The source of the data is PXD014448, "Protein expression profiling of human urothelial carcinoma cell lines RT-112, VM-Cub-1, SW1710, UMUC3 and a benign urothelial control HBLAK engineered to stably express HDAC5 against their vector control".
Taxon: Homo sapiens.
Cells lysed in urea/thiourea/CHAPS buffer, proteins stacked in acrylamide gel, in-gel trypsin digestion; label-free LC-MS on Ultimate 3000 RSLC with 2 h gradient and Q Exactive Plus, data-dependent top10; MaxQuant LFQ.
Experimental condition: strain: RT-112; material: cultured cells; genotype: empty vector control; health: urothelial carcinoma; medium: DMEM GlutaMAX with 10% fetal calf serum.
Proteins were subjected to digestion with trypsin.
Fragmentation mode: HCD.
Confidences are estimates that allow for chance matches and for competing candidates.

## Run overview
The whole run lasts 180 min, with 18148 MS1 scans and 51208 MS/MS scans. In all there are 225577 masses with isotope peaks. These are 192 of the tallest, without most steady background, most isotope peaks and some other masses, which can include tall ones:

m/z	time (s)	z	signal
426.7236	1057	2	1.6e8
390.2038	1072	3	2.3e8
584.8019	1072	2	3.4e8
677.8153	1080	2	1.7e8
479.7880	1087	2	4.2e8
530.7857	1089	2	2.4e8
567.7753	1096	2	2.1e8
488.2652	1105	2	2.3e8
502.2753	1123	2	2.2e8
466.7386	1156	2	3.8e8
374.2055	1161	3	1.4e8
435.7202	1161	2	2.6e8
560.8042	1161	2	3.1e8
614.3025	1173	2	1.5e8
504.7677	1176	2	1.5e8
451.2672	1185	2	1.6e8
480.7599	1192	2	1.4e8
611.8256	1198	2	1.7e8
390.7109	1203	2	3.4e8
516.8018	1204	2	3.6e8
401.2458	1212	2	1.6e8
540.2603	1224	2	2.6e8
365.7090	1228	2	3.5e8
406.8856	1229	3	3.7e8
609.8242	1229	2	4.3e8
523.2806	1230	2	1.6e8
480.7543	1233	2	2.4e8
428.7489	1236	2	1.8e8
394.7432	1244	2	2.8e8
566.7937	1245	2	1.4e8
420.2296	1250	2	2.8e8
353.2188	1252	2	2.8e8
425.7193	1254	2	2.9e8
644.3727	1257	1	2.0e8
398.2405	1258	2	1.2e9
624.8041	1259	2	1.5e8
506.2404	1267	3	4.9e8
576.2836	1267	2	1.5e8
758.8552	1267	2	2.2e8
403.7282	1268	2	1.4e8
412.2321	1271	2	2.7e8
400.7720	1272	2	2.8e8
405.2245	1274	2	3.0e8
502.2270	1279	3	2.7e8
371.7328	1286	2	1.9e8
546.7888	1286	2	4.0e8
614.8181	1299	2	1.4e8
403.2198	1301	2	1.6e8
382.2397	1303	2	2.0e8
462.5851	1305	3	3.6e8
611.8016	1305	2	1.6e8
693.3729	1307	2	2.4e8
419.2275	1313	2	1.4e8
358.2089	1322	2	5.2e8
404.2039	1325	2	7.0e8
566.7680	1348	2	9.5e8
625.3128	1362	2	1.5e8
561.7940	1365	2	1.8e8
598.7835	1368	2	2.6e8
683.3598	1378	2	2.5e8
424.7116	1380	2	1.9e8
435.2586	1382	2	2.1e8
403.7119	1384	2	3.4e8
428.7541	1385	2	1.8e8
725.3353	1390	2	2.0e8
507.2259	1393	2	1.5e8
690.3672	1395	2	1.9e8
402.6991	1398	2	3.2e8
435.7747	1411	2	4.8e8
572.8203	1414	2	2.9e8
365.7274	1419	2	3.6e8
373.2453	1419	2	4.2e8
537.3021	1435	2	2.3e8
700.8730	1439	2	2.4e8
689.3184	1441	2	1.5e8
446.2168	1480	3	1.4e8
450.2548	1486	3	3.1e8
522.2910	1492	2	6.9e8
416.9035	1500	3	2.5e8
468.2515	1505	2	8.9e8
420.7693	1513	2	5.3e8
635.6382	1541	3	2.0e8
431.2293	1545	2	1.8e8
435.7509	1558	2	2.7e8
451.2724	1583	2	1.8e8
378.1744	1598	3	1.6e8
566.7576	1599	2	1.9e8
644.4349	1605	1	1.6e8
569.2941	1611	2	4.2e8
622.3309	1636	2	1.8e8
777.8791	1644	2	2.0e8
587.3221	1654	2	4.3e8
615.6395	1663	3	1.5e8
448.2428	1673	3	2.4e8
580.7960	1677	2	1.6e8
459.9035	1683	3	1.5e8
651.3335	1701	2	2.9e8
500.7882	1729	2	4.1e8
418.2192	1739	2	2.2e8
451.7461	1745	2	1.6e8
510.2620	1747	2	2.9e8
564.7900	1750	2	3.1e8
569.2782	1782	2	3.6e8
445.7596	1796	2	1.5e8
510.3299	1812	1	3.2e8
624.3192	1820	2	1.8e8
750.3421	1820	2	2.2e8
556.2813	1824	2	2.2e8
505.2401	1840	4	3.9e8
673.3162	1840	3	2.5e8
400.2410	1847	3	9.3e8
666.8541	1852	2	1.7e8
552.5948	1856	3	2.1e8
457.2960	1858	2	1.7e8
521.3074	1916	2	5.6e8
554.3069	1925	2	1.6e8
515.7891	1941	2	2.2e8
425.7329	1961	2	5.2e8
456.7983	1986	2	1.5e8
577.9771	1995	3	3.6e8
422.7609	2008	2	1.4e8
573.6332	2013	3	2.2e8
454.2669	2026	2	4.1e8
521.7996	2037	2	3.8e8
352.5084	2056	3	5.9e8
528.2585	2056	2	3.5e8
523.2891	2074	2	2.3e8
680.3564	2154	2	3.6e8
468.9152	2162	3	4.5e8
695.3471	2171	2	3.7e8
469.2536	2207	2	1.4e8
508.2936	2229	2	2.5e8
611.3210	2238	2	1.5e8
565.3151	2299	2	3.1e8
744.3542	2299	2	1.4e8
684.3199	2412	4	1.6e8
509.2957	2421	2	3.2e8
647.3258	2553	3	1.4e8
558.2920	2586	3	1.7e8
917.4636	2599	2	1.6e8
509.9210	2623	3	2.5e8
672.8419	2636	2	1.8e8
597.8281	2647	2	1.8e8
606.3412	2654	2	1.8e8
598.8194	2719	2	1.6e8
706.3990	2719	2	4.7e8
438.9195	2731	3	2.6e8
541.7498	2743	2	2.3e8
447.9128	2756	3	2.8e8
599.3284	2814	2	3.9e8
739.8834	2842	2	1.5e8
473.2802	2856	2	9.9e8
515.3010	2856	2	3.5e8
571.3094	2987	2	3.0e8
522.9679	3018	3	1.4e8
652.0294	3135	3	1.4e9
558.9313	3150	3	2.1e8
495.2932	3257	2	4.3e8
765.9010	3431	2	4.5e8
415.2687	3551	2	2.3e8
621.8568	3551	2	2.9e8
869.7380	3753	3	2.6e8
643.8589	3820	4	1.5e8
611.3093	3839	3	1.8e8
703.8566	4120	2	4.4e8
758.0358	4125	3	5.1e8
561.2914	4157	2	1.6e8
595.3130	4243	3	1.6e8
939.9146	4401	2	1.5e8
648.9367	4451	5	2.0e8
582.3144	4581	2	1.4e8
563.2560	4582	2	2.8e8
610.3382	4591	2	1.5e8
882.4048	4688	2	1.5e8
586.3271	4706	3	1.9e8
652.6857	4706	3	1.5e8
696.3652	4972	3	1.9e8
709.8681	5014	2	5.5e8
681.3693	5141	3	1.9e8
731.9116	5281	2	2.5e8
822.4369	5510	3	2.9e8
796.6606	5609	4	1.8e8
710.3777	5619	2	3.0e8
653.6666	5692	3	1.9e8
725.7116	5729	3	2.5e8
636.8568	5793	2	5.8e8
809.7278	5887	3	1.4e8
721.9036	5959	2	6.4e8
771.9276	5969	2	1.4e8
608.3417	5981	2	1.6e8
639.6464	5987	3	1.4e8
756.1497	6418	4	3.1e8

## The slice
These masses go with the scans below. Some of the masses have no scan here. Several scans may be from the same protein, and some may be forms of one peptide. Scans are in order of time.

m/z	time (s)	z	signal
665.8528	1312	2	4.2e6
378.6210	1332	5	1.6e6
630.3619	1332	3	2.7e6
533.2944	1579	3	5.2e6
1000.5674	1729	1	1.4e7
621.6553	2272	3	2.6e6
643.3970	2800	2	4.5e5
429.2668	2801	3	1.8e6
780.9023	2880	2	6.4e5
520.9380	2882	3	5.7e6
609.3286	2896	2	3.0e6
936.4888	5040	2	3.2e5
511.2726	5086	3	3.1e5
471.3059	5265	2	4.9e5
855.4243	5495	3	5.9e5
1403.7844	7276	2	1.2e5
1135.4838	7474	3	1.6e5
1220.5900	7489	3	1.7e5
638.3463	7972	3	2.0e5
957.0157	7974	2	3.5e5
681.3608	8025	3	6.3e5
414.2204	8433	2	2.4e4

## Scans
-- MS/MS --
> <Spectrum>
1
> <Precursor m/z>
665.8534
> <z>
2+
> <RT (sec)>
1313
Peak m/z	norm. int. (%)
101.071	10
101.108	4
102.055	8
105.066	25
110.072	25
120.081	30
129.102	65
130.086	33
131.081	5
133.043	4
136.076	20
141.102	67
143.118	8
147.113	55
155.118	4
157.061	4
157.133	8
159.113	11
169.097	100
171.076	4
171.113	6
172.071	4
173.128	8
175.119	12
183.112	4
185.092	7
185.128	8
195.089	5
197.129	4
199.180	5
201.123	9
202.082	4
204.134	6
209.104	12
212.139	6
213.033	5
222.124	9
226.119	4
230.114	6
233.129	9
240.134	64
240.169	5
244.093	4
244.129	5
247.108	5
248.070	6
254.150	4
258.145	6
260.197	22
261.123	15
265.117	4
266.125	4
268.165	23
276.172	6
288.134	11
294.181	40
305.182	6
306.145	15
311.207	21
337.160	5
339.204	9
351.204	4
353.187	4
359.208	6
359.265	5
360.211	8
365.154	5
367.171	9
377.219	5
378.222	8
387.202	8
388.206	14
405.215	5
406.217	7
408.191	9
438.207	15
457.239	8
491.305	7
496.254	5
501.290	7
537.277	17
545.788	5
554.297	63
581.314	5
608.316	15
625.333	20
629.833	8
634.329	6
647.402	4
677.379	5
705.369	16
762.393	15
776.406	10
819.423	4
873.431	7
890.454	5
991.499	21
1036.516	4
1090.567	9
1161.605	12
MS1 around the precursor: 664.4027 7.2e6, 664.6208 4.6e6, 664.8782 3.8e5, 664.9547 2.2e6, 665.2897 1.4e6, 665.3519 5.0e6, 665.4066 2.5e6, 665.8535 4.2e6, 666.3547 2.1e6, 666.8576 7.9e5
What each peak is:
ion	m/z
y1	147.113
y2	294.181
y3	351.204
y10++	537.277
b2	201.123
b3	258.145
b8	705.369
b8++	353.187
y1-H2O	129.102
y1-NH3	130.086
y2-H2O	276.172
b2-H2O	183.112
b3-H2O	240.134
a2	173.128
internal-GAP	226.119
immonium Q	101.071
immonium K	101.108
immonium H	110.072
immonium F	120.081
Potential peptides:
  TVGAPAAHFQGFK (60%)
  anything else (40%)

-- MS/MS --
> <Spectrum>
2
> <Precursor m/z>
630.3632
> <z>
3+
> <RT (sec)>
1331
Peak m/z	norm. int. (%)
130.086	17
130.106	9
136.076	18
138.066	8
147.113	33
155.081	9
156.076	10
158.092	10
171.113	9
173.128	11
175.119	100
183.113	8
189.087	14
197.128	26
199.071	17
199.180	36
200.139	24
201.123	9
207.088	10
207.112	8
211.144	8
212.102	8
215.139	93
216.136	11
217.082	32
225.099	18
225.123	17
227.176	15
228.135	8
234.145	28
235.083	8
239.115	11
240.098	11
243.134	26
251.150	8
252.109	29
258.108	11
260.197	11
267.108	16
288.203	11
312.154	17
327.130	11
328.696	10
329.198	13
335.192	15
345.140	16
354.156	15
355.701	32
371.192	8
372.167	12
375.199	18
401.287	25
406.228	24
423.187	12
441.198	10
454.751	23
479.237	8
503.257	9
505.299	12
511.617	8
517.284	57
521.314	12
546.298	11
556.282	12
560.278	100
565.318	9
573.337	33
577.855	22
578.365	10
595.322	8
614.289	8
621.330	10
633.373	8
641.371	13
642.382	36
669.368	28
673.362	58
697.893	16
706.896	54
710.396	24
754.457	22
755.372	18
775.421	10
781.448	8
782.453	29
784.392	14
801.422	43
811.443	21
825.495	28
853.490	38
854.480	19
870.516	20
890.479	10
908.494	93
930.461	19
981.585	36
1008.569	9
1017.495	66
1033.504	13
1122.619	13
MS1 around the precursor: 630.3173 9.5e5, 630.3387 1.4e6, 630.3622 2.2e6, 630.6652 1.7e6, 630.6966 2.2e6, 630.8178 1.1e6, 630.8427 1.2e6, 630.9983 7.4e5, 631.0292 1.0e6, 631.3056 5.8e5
What each peak is:
ion	m/z
y1	175.119
y2	288.203
y3	401.287
y5	573.337
y6	710.396
y6++	355.701
y7	811.443
y7++	406.228
y8	908.494
y8++	454.751
b5	556.282
b6	669.368
b6++	335.192
b7	782.453
b8	853.490
b9	981.585
y1-NH3	158.092
y8-H2O	890.479
a6	641.371
a7	754.457
a8	825.495
Potential peptides:
  LRDNGLLAKPTHGDIIR (99%)

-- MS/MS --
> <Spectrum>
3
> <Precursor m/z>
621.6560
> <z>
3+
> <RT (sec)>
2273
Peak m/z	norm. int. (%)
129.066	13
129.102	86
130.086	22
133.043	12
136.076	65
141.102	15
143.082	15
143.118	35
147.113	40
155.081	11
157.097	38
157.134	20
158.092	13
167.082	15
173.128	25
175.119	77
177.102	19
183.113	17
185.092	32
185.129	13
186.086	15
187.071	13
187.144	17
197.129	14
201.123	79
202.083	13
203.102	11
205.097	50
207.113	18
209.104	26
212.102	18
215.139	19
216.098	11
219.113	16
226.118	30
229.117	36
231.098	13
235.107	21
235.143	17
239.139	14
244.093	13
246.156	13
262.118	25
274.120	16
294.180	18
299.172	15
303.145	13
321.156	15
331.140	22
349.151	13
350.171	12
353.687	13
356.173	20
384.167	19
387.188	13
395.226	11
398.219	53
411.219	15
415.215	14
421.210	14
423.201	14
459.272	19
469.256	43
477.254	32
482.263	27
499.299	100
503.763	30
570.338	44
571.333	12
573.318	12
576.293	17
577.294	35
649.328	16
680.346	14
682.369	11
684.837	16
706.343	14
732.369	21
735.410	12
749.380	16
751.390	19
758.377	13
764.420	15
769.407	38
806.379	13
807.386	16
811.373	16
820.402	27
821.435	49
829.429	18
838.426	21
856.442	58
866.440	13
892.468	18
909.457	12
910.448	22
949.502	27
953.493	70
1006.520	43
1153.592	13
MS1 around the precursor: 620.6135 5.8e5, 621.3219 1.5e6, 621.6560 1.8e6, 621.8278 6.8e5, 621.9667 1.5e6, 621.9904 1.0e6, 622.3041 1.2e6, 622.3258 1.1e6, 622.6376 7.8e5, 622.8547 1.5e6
What each peak is:
ion	m/z
y1	147.113
b2	229.117
b4	387.188
b9	949.502
b10	1006.520
b10++	503.763
b11	1153.592
b11++	577.294
y1-H2O	129.102
y1-NH3	130.086
y3-H2O++	177.102
a2	201.123
Potential peptides:
  DLGTTAHPRGFPELSHK (50%)
  anything else (50%)

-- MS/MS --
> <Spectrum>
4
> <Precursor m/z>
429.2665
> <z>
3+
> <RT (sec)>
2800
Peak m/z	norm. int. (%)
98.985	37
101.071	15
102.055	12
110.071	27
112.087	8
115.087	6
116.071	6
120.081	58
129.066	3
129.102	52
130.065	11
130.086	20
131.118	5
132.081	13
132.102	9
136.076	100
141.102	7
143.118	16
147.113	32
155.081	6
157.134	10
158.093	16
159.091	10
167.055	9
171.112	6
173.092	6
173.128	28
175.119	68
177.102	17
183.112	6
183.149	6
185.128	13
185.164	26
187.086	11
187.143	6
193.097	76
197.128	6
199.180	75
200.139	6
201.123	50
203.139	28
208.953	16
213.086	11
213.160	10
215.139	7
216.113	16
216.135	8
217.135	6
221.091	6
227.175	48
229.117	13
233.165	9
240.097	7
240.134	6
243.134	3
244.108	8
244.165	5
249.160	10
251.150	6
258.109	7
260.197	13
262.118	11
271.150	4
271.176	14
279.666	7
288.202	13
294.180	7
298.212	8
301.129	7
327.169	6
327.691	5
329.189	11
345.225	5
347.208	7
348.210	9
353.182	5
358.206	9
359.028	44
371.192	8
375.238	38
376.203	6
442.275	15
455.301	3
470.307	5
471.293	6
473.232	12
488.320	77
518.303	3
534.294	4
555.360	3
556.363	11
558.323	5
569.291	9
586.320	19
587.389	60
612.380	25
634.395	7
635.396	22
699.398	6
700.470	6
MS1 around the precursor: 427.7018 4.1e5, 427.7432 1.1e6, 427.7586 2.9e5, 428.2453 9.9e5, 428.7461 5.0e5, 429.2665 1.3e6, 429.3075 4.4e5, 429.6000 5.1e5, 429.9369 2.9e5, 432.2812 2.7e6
What each peak is:
ion	m/z
y1	175.119
y2	288.202
y3	375.238
y4	488.320
y5	587.389
y6	700.470
b2	216.135
b3++	173.092
b4	473.232
b5	586.320
b6	699.398
y1-NH3	158.093
y2-NH3	271.176
y3-NH3	358.206
y4-H2O	470.307
y4-NH3	471.293
b3-H2O	327.169
b5-NH3	569.291
a5	558.323
internal-EQL-H2O	353.182
internal-EQL	371.192
immonium Q	101.071
immonium E	102.055
immonium R-NH3	112.087
Potential peptides:
  SKEQLLVLSLR (99%)

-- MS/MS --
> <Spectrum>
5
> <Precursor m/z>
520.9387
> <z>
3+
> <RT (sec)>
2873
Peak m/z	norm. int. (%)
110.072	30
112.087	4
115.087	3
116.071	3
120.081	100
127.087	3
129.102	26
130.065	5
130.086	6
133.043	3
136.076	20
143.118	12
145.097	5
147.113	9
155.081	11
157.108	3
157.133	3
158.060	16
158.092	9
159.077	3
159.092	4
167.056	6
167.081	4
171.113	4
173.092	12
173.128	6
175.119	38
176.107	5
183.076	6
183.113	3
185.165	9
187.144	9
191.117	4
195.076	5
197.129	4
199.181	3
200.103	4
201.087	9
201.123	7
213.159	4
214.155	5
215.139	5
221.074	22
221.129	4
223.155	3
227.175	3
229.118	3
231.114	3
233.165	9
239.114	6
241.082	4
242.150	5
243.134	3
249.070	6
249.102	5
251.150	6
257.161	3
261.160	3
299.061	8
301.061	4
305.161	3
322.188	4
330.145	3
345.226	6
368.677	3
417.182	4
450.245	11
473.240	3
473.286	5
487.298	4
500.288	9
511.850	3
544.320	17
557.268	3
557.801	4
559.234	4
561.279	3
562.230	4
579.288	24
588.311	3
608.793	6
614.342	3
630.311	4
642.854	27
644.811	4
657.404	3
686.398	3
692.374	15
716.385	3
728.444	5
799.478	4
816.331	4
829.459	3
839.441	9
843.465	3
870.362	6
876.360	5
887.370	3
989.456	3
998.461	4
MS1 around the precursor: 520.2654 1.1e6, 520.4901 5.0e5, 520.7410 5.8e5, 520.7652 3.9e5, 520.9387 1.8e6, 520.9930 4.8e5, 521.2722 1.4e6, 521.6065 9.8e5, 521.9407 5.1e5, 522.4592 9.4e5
What each peak is:
ion	m/z
y1	175.119
y3	345.226
y4	473.286
y6	728.444
y7	799.478
y11++	642.854
b7++	417.182
b10++	608.793
y1-H2O	157.108
y1-NH3	158.092
b7-NH3	816.331
immonium R-NH3	112.087
Potential peptides:
  M(ox)EAEREAVRQGIR (90%)

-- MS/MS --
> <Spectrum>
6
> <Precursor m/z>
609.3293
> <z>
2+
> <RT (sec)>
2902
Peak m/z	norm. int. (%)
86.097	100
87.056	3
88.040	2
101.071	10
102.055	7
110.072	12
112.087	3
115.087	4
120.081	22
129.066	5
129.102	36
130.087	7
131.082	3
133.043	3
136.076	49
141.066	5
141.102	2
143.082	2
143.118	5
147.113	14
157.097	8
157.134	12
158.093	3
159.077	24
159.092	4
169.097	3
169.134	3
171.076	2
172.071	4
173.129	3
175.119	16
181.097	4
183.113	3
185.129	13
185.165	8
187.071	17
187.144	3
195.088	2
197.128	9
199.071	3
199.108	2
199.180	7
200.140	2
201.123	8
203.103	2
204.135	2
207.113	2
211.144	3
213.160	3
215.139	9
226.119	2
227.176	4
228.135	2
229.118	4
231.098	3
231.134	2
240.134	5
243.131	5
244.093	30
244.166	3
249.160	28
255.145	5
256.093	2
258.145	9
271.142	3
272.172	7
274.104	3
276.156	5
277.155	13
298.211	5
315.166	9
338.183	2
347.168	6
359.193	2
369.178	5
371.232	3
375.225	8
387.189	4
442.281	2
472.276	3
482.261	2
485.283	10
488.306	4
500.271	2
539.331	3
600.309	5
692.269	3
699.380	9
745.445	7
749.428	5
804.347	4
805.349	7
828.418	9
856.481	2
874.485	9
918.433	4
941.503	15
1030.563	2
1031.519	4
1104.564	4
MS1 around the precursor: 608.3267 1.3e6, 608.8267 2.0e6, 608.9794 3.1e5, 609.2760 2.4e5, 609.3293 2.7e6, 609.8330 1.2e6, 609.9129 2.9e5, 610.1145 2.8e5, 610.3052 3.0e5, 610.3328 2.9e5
What each peak is:
ion	m/z
y1	175.119
y2	272.172
y4	485.283
y5	600.309
y6	699.380
y7	828.418
y8	941.503
y9	1104.564
b2	277.155
y1-NH3	158.093
y2-NH3	255.145
a2	249.160
immonium L/I	86.097
immonium N	87.056
immonium D	88.040
immonium E	102.055
immonium R-NH3	112.087
immonium Y	136.076
Potential peptides:
  IYLEVDNVPR (99%)

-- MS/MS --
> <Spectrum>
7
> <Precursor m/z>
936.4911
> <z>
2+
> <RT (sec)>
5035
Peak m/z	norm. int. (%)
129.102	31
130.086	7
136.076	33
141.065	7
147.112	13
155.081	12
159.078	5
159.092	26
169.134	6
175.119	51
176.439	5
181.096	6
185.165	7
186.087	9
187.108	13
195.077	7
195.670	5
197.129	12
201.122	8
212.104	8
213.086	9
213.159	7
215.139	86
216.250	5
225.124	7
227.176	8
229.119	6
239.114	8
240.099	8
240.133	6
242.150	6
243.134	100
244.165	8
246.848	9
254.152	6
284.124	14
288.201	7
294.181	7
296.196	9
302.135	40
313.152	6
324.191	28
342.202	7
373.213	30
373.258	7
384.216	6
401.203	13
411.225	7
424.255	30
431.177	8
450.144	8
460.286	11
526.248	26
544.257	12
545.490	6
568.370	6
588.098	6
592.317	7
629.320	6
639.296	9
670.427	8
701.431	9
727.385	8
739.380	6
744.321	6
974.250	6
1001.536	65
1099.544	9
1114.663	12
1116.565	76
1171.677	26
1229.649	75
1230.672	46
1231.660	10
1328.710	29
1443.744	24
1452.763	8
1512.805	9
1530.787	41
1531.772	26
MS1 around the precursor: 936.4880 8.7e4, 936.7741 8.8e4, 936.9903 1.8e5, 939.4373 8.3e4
What each peak is:
ion	m/z
y1	175.119
y3	373.258
y4	460.286
y6	701.431
y9	1001.536
y10	1116.565
y11	1229.649
y12	1328.710
y13	1443.744
y14	1530.787
b2	243.134
b3	342.202
b5	544.257
y10-NH3	1099.544
b2-H2O	225.124
b3-H2O	324.191
b4-H2O	411.225
b5-H2O	526.248
a2	215.139
internal-IV-CO	185.165
internal-VS	187.108
internal-LS	201.122
internal-IV	213.159
internal-ID	229.119
internal-QL	242.150
internal-VSD-H2O	284.124
internal-VSD	302.135
internal-VSDV	401.203
Potential peptides:
  EIVSDVIDGNEQLSVVR (99%)

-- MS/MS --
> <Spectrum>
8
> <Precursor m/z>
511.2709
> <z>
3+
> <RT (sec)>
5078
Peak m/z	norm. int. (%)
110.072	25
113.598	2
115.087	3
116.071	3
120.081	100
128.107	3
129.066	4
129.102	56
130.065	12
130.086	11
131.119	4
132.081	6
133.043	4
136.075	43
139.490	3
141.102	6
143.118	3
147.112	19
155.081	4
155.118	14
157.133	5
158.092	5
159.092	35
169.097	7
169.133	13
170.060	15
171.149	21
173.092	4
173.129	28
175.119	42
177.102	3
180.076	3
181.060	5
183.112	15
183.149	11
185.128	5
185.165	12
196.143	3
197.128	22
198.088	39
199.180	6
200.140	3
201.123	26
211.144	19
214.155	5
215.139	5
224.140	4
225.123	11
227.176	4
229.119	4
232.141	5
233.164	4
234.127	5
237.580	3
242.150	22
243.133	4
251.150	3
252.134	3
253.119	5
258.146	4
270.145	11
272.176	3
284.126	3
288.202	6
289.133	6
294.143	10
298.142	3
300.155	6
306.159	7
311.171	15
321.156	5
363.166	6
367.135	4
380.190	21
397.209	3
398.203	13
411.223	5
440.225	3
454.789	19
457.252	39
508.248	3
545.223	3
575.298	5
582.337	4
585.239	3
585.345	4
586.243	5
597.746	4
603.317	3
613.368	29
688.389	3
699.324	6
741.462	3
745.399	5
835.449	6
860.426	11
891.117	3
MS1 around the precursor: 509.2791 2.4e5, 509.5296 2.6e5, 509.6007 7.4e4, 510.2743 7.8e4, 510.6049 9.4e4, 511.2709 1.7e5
What each peak is: nothing assigned
Potential peptides: no peptide assigned

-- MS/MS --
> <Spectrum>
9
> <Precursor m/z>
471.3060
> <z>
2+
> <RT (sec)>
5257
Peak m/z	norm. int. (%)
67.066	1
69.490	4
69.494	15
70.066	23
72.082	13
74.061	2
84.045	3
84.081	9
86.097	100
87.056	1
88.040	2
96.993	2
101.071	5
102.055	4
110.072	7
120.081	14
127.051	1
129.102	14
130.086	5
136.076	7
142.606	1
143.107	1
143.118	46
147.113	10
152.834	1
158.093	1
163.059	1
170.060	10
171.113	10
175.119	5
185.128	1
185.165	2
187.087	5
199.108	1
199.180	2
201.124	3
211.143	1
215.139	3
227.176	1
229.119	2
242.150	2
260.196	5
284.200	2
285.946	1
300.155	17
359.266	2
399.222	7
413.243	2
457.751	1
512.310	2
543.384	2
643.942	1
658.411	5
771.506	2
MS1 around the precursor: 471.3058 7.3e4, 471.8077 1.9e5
What each peak is:
ion	m/z
y1	147.113
y2	260.196
y3	359.266
y5	543.384
y6	658.411
y7	771.506
b2	171.113
b3	284.200
b4	399.222
y1-H2O	129.102
y1-NH3	130.086
a2	143.118
internal-AI	185.128
internal-LL-CO	199.180
internal-LN(deam)-CO	201.124
internal-LL	227.176
internal-LN(deam)	229.119
internal-LN(deam)A	300.155
immonium V	72.082
immonium K-NH3	84.081
immonium L/I	86.097
Potential peptides:
  GLLN(deam)AIVIK (99%)

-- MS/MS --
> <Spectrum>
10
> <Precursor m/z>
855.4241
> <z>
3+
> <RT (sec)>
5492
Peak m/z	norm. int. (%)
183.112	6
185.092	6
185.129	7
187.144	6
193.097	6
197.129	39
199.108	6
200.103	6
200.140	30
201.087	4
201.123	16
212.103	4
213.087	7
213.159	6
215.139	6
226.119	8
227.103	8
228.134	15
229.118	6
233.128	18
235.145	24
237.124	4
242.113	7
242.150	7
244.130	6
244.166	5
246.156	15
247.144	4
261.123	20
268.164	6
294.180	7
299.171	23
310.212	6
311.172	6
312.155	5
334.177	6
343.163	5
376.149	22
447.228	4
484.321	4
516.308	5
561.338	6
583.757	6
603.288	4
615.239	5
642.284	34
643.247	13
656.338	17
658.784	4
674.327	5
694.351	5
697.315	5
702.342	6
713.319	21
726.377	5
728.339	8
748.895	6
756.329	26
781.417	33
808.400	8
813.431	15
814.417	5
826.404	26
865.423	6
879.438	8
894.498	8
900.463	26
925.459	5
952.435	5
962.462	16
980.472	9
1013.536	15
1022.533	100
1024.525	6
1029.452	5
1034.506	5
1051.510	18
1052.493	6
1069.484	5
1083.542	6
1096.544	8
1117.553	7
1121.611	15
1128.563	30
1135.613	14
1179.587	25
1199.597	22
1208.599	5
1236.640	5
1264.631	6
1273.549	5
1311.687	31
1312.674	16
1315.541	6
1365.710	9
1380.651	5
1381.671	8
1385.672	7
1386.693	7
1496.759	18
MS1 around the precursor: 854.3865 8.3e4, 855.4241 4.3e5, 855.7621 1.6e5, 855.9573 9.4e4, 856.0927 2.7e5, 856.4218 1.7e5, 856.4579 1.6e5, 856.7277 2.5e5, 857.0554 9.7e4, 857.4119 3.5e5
What each peak is:
ion	m/z
y6	813.431
y7	900.463
y8	1013.536
y9	1128.563
y10	1199.597
y11	1385.672
b2	228.134
b6	694.351
b8	879.438
b9	980.472
b10	1051.510
b11	1179.587
b3-H2O	311.172
b9-H2O	962.462
b10-NH3	1034.506
b12-H2O++	674.327
a2	200.140
Potential peptides:
  (cam)-AVTLHDQGTAQWADLSSQFYLR (65%)
  anything else (35%)

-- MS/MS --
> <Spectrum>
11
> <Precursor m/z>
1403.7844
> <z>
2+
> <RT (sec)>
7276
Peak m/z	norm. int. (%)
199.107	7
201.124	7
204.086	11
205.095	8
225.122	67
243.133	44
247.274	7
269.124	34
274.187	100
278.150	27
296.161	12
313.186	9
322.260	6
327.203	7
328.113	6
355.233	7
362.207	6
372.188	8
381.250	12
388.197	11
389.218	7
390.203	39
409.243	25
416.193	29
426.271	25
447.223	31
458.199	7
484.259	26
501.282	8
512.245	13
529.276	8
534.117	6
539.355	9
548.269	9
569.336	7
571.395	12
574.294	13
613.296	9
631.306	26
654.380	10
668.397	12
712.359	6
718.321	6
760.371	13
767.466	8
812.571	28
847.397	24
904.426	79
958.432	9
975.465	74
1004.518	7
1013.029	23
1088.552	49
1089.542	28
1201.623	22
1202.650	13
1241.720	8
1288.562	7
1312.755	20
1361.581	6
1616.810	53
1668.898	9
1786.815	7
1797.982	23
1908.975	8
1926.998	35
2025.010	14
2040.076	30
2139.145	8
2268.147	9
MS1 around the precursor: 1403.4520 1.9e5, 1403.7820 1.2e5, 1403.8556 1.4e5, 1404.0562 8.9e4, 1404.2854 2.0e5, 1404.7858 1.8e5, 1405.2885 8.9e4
What each peak is:
ion	m/z
y5	571.395
y7	812.571
y11	1241.720
y12	1312.755
y16	1797.982
y17	1926.998
y19	2139.145
b4	355.233
b5	426.271
b6	539.355
b7	668.397
b8	767.466
Potential peptides:
  VAIAALEVLEEENLAENADKLGIILR (90%)

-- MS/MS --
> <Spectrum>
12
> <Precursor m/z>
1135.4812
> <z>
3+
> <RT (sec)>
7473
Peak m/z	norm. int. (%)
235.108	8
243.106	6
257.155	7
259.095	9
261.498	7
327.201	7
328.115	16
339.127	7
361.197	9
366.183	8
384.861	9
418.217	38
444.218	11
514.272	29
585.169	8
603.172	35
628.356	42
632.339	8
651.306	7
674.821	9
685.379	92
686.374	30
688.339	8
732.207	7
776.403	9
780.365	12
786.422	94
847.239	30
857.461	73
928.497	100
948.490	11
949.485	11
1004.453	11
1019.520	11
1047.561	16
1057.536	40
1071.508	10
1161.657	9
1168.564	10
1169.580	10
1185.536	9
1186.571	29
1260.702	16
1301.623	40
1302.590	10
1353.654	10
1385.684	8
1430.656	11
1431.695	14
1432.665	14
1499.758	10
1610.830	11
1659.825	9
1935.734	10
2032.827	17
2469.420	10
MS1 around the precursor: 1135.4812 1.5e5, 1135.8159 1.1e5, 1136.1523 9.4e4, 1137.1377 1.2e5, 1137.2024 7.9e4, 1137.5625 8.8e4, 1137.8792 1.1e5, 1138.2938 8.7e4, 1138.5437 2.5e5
What each peak is:
ion	m/z
y2	361.197
y3	418.217
y5	628.356
y6	685.379
y7	786.422
y8	857.461
y9	928.497
y10	1057.536
y11	1186.571
y12	1301.623
y12++	651.306
y13	1430.656
y17	1935.734
y18	2032.827
b9	1185.536
y4-NH3	514.272
y11-H2O	1168.564
b6-H2O	780.365
internal-FS	235.108
internal-PDD	328.115
internal-PDDC(cam)D	603.172
internal-PDDC(cam)DE	732.207
Potential peptides:
  YWTLFSC(cam)QVWPDDC(cam)DEDEEAATGPLGWR with an M+1 precursor (98%)

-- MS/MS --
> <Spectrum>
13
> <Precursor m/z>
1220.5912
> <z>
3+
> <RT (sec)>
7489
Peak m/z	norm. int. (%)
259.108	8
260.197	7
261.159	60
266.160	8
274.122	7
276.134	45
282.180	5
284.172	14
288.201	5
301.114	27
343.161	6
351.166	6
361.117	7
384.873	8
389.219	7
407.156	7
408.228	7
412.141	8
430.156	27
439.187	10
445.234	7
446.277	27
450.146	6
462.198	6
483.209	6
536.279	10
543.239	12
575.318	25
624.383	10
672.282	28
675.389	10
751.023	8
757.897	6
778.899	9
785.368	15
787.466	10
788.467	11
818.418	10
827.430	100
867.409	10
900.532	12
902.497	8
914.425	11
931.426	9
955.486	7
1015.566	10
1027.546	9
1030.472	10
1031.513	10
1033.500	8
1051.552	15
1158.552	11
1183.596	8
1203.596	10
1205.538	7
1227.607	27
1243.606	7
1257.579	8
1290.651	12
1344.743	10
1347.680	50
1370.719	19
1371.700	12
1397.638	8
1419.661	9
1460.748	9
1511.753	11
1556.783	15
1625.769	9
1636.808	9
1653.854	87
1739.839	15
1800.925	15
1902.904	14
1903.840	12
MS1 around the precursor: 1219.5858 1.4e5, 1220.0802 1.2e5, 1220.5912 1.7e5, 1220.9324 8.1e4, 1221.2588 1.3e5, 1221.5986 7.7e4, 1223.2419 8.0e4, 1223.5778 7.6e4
What each peak is:
ion	m/z
y2	284.172
y5	624.383
y7	900.532
y8	1015.566
y13	1556.783
y13++	778.899
y14	1653.854
y14++	827.430
y15	1800.925
b3	301.114
b4	430.156
b5	543.239
b6	672.282
b7	785.368
b8	914.425
y2-H2O	266.160
y14-NH3	1636.808
y14-H2O++	818.418
b4-H2O	412.141
Potential peptides:
  DGQEIELEC(cam)GTQLC(cam)LLFPPDESIDLYQVIHK (90%)

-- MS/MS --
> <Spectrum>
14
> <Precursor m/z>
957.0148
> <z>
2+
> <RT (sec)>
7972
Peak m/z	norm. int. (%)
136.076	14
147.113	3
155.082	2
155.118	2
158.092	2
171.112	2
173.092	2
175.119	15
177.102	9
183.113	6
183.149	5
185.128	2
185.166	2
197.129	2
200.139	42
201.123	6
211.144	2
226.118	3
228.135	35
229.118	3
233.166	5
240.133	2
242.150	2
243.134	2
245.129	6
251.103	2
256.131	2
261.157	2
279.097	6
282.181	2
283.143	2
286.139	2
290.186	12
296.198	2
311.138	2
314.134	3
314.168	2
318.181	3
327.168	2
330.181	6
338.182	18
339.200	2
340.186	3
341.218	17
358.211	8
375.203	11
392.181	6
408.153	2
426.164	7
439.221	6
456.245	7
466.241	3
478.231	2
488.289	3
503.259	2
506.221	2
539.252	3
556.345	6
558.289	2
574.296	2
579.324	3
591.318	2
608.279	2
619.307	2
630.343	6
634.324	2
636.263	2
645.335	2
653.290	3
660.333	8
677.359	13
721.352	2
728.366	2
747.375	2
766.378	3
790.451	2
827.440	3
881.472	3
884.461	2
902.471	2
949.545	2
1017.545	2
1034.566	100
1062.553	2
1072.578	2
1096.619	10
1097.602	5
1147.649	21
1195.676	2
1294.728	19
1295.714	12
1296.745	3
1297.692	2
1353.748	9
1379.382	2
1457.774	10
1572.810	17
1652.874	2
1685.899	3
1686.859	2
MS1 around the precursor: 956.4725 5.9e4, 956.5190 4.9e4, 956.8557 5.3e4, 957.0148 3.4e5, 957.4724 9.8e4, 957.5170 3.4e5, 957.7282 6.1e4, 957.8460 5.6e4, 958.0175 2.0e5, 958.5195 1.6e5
What each peak is:
ion	m/z
y1	175.119
y2	338.182
y5	677.359
y6	790.451
y8	1034.566
y9	1147.649
y10	1294.728
y11	1457.774
y12	1572.810
y13	1685.899
b2	228.135
b3	341.218
b4	456.245
b5	619.307
b6	766.378
y1-NH3	158.092
y5-NH3	660.333
y8-NH3	1017.545
b4-NH3	439.221
a2	200.139
a5	591.318
internal-IP-CO	183.149
internal-ID-CO	201.123
internal-IP	211.144
internal-ID	229.118
internal-FI-CO	233.166
internal-LE	243.134
internal-PF	245.129
internal-DY-CO	251.103
internal-FI	261.157
internal-DY	279.097
internal-YF-CO	283.143
internal-YF	311.138
internal-PLE	340.186
internal-FIP	358.211
internal-IDY	392.181
internal-DYF	426.164
internal-IDYF	539.252
immonium Y	136.076
Potential peptides:
  NLIDYFIPFLPLEYR (99%)

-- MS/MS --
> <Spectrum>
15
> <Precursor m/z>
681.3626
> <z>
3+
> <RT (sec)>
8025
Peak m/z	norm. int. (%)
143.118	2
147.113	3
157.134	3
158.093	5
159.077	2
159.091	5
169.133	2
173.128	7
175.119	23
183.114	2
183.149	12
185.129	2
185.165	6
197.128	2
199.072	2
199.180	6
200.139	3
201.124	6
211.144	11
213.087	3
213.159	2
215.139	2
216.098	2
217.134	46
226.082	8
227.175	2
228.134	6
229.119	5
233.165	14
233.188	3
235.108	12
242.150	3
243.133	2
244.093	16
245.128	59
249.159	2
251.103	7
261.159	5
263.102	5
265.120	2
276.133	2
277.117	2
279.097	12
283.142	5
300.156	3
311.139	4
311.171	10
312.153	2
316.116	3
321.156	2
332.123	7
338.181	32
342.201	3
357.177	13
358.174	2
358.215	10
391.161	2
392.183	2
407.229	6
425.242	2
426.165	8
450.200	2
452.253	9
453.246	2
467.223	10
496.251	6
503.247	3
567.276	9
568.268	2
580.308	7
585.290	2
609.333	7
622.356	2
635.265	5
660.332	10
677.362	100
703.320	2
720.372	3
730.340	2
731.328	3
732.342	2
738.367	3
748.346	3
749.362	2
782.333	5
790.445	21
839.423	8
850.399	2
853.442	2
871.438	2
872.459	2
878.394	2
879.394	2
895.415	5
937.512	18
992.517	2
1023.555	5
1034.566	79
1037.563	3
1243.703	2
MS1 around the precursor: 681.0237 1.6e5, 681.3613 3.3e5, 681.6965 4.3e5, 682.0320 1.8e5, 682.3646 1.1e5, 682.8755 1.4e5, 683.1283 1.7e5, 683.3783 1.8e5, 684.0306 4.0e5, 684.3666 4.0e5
Against scan 14, the neutral mass is about 129.05 Da heavier. The peaks in common include scan 14's y1, y2, y5, y6 and y8. Moved by the same mass: scan 14's b2 to 357.177 (b3 here), b4 to 585.290 (b5 here), b5 to 748.346 (b6 here), b6 to 895.415 (b7 here).
What each peak is:
ion	m/z
y1	175.119
y2	338.181
y3	467.223
y4	580.308
y5	677.362
y6	790.445
y7	937.512
y8	1034.566
b2	244.093
b3	357.177
b5	585.290
b6	748.346
b7	895.415
y1-NH3	158.093
y2-NH3	321.156
y3-NH3	450.200
y5-NH3	660.332
b2-H2O	226.082
b4-H2O	452.253
b5-H2O	567.276
b6-H2O	730.340
b6-NH3	731.328
b7-NH3	878.394
a2	216.098
internal-IP-CO	183.149
internal-LI-CO	199.180
internal-NL-CO	200.139
internal-ID-CO	201.124
internal-IP	211.144
internal-LE-CO	215.139
internal-PF-CO	217.134
internal-LI	227.175
internal-NL	228.134
internal-ID	229.119
internal-FI-CO	233.165
internal-LE	243.133
internal-PF	245.128
internal-DY-CO	251.103
internal-FI	261.159
internal-DY	279.097
internal-YF-CO	283.142
internal-YF	311.139
internal-LID	342.201
internal-FIP	358.215
internal-IDY	392.183
internal-DYF	426.165
internal-PLEY	503.247
b7-NH3 M+1	879.394
Potential peptides:
  ENLIDYFIPFLPLEYR (99%)

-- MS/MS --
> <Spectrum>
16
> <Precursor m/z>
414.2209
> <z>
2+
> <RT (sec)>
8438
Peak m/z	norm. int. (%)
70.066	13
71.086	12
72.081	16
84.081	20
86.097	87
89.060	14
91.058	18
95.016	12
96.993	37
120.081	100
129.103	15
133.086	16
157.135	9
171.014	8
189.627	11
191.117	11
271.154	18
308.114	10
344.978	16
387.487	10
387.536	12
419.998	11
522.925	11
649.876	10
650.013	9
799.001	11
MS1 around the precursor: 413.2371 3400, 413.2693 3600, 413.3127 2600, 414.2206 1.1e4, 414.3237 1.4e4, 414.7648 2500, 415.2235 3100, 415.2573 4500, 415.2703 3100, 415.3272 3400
What each peak is: nothing assigned
Potential peptides: no peptide assigned

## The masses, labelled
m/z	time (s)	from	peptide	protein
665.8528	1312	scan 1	TVGAPAAHFQGFK (uncertain)	INPP4B, if the peptide is right
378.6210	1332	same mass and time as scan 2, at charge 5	LRDNGLLAKPTHGDIIR	OAT
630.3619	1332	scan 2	LRDNGLLAKPTHGDIIR	OAT
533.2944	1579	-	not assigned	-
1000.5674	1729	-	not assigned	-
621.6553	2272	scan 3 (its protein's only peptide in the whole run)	DLGTTAHPRGFPELSHK (uncertain)	GNAS, if the peptide is right (rests on one peptide)
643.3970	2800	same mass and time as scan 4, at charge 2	SKEQLLVLSLR	INPP4B
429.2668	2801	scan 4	SKEQLLVLSLR	INPP4B
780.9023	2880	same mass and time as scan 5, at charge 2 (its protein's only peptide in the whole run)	M(ox)EAEREAVRQGIR	CPLX1 (rests on one peptide)
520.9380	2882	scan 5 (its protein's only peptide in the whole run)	M(ox)EAEREAVRQGIR	CPLX1 (rests on one peptide)
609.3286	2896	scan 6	IYLEVDNVPR	DGKA
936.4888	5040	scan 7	EIVSDVIDGNEQLSVVR	EML3
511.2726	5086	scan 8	not assigned	-
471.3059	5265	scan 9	GLLN(deam)AIVIK	OAT
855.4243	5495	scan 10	(cam)-AVTLHDQGTAQWADLSSQFYLR (uncertain)	UBA1, if the peptide is right
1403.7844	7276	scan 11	VAIAALEVLEEENLAENADKLGIILR	OAT
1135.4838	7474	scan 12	YWTLFSC(cam)QVWPDDC(cam)DEDEEAATGPLGWR with an M+1 precursor	TOR3A
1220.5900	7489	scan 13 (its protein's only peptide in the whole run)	DGQEIELEC(cam)GTQLC(cam)LLFPPDESIDLYQVIHK	YTHDC1 (rests on one peptide)
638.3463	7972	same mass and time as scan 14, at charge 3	NLIDYFIPFLPLEYR	TOR3A (or a close relative)
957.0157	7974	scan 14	NLIDYFIPFLPLEYR	TOR3A (or a close relative)
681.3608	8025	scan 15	ENLIDYFIPFLPLEYR	TOR3A
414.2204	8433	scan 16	not assigned	-

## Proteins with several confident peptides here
- Scans 2, 9 and 11: 3 peptides of Ornithine aminotransferase, mitochondrial (OAT, P04181). These scans cover residues 332-357, 375-383 and 397-413 of its 439 residues.
- Scans 12, 14 and 15: 3 peptides of Torsin-3A (TOR3A, Q9H497). These scans cover residues 62-89 and 326-341 of its 397 residues. 1 of the peptides could also come from a close relative.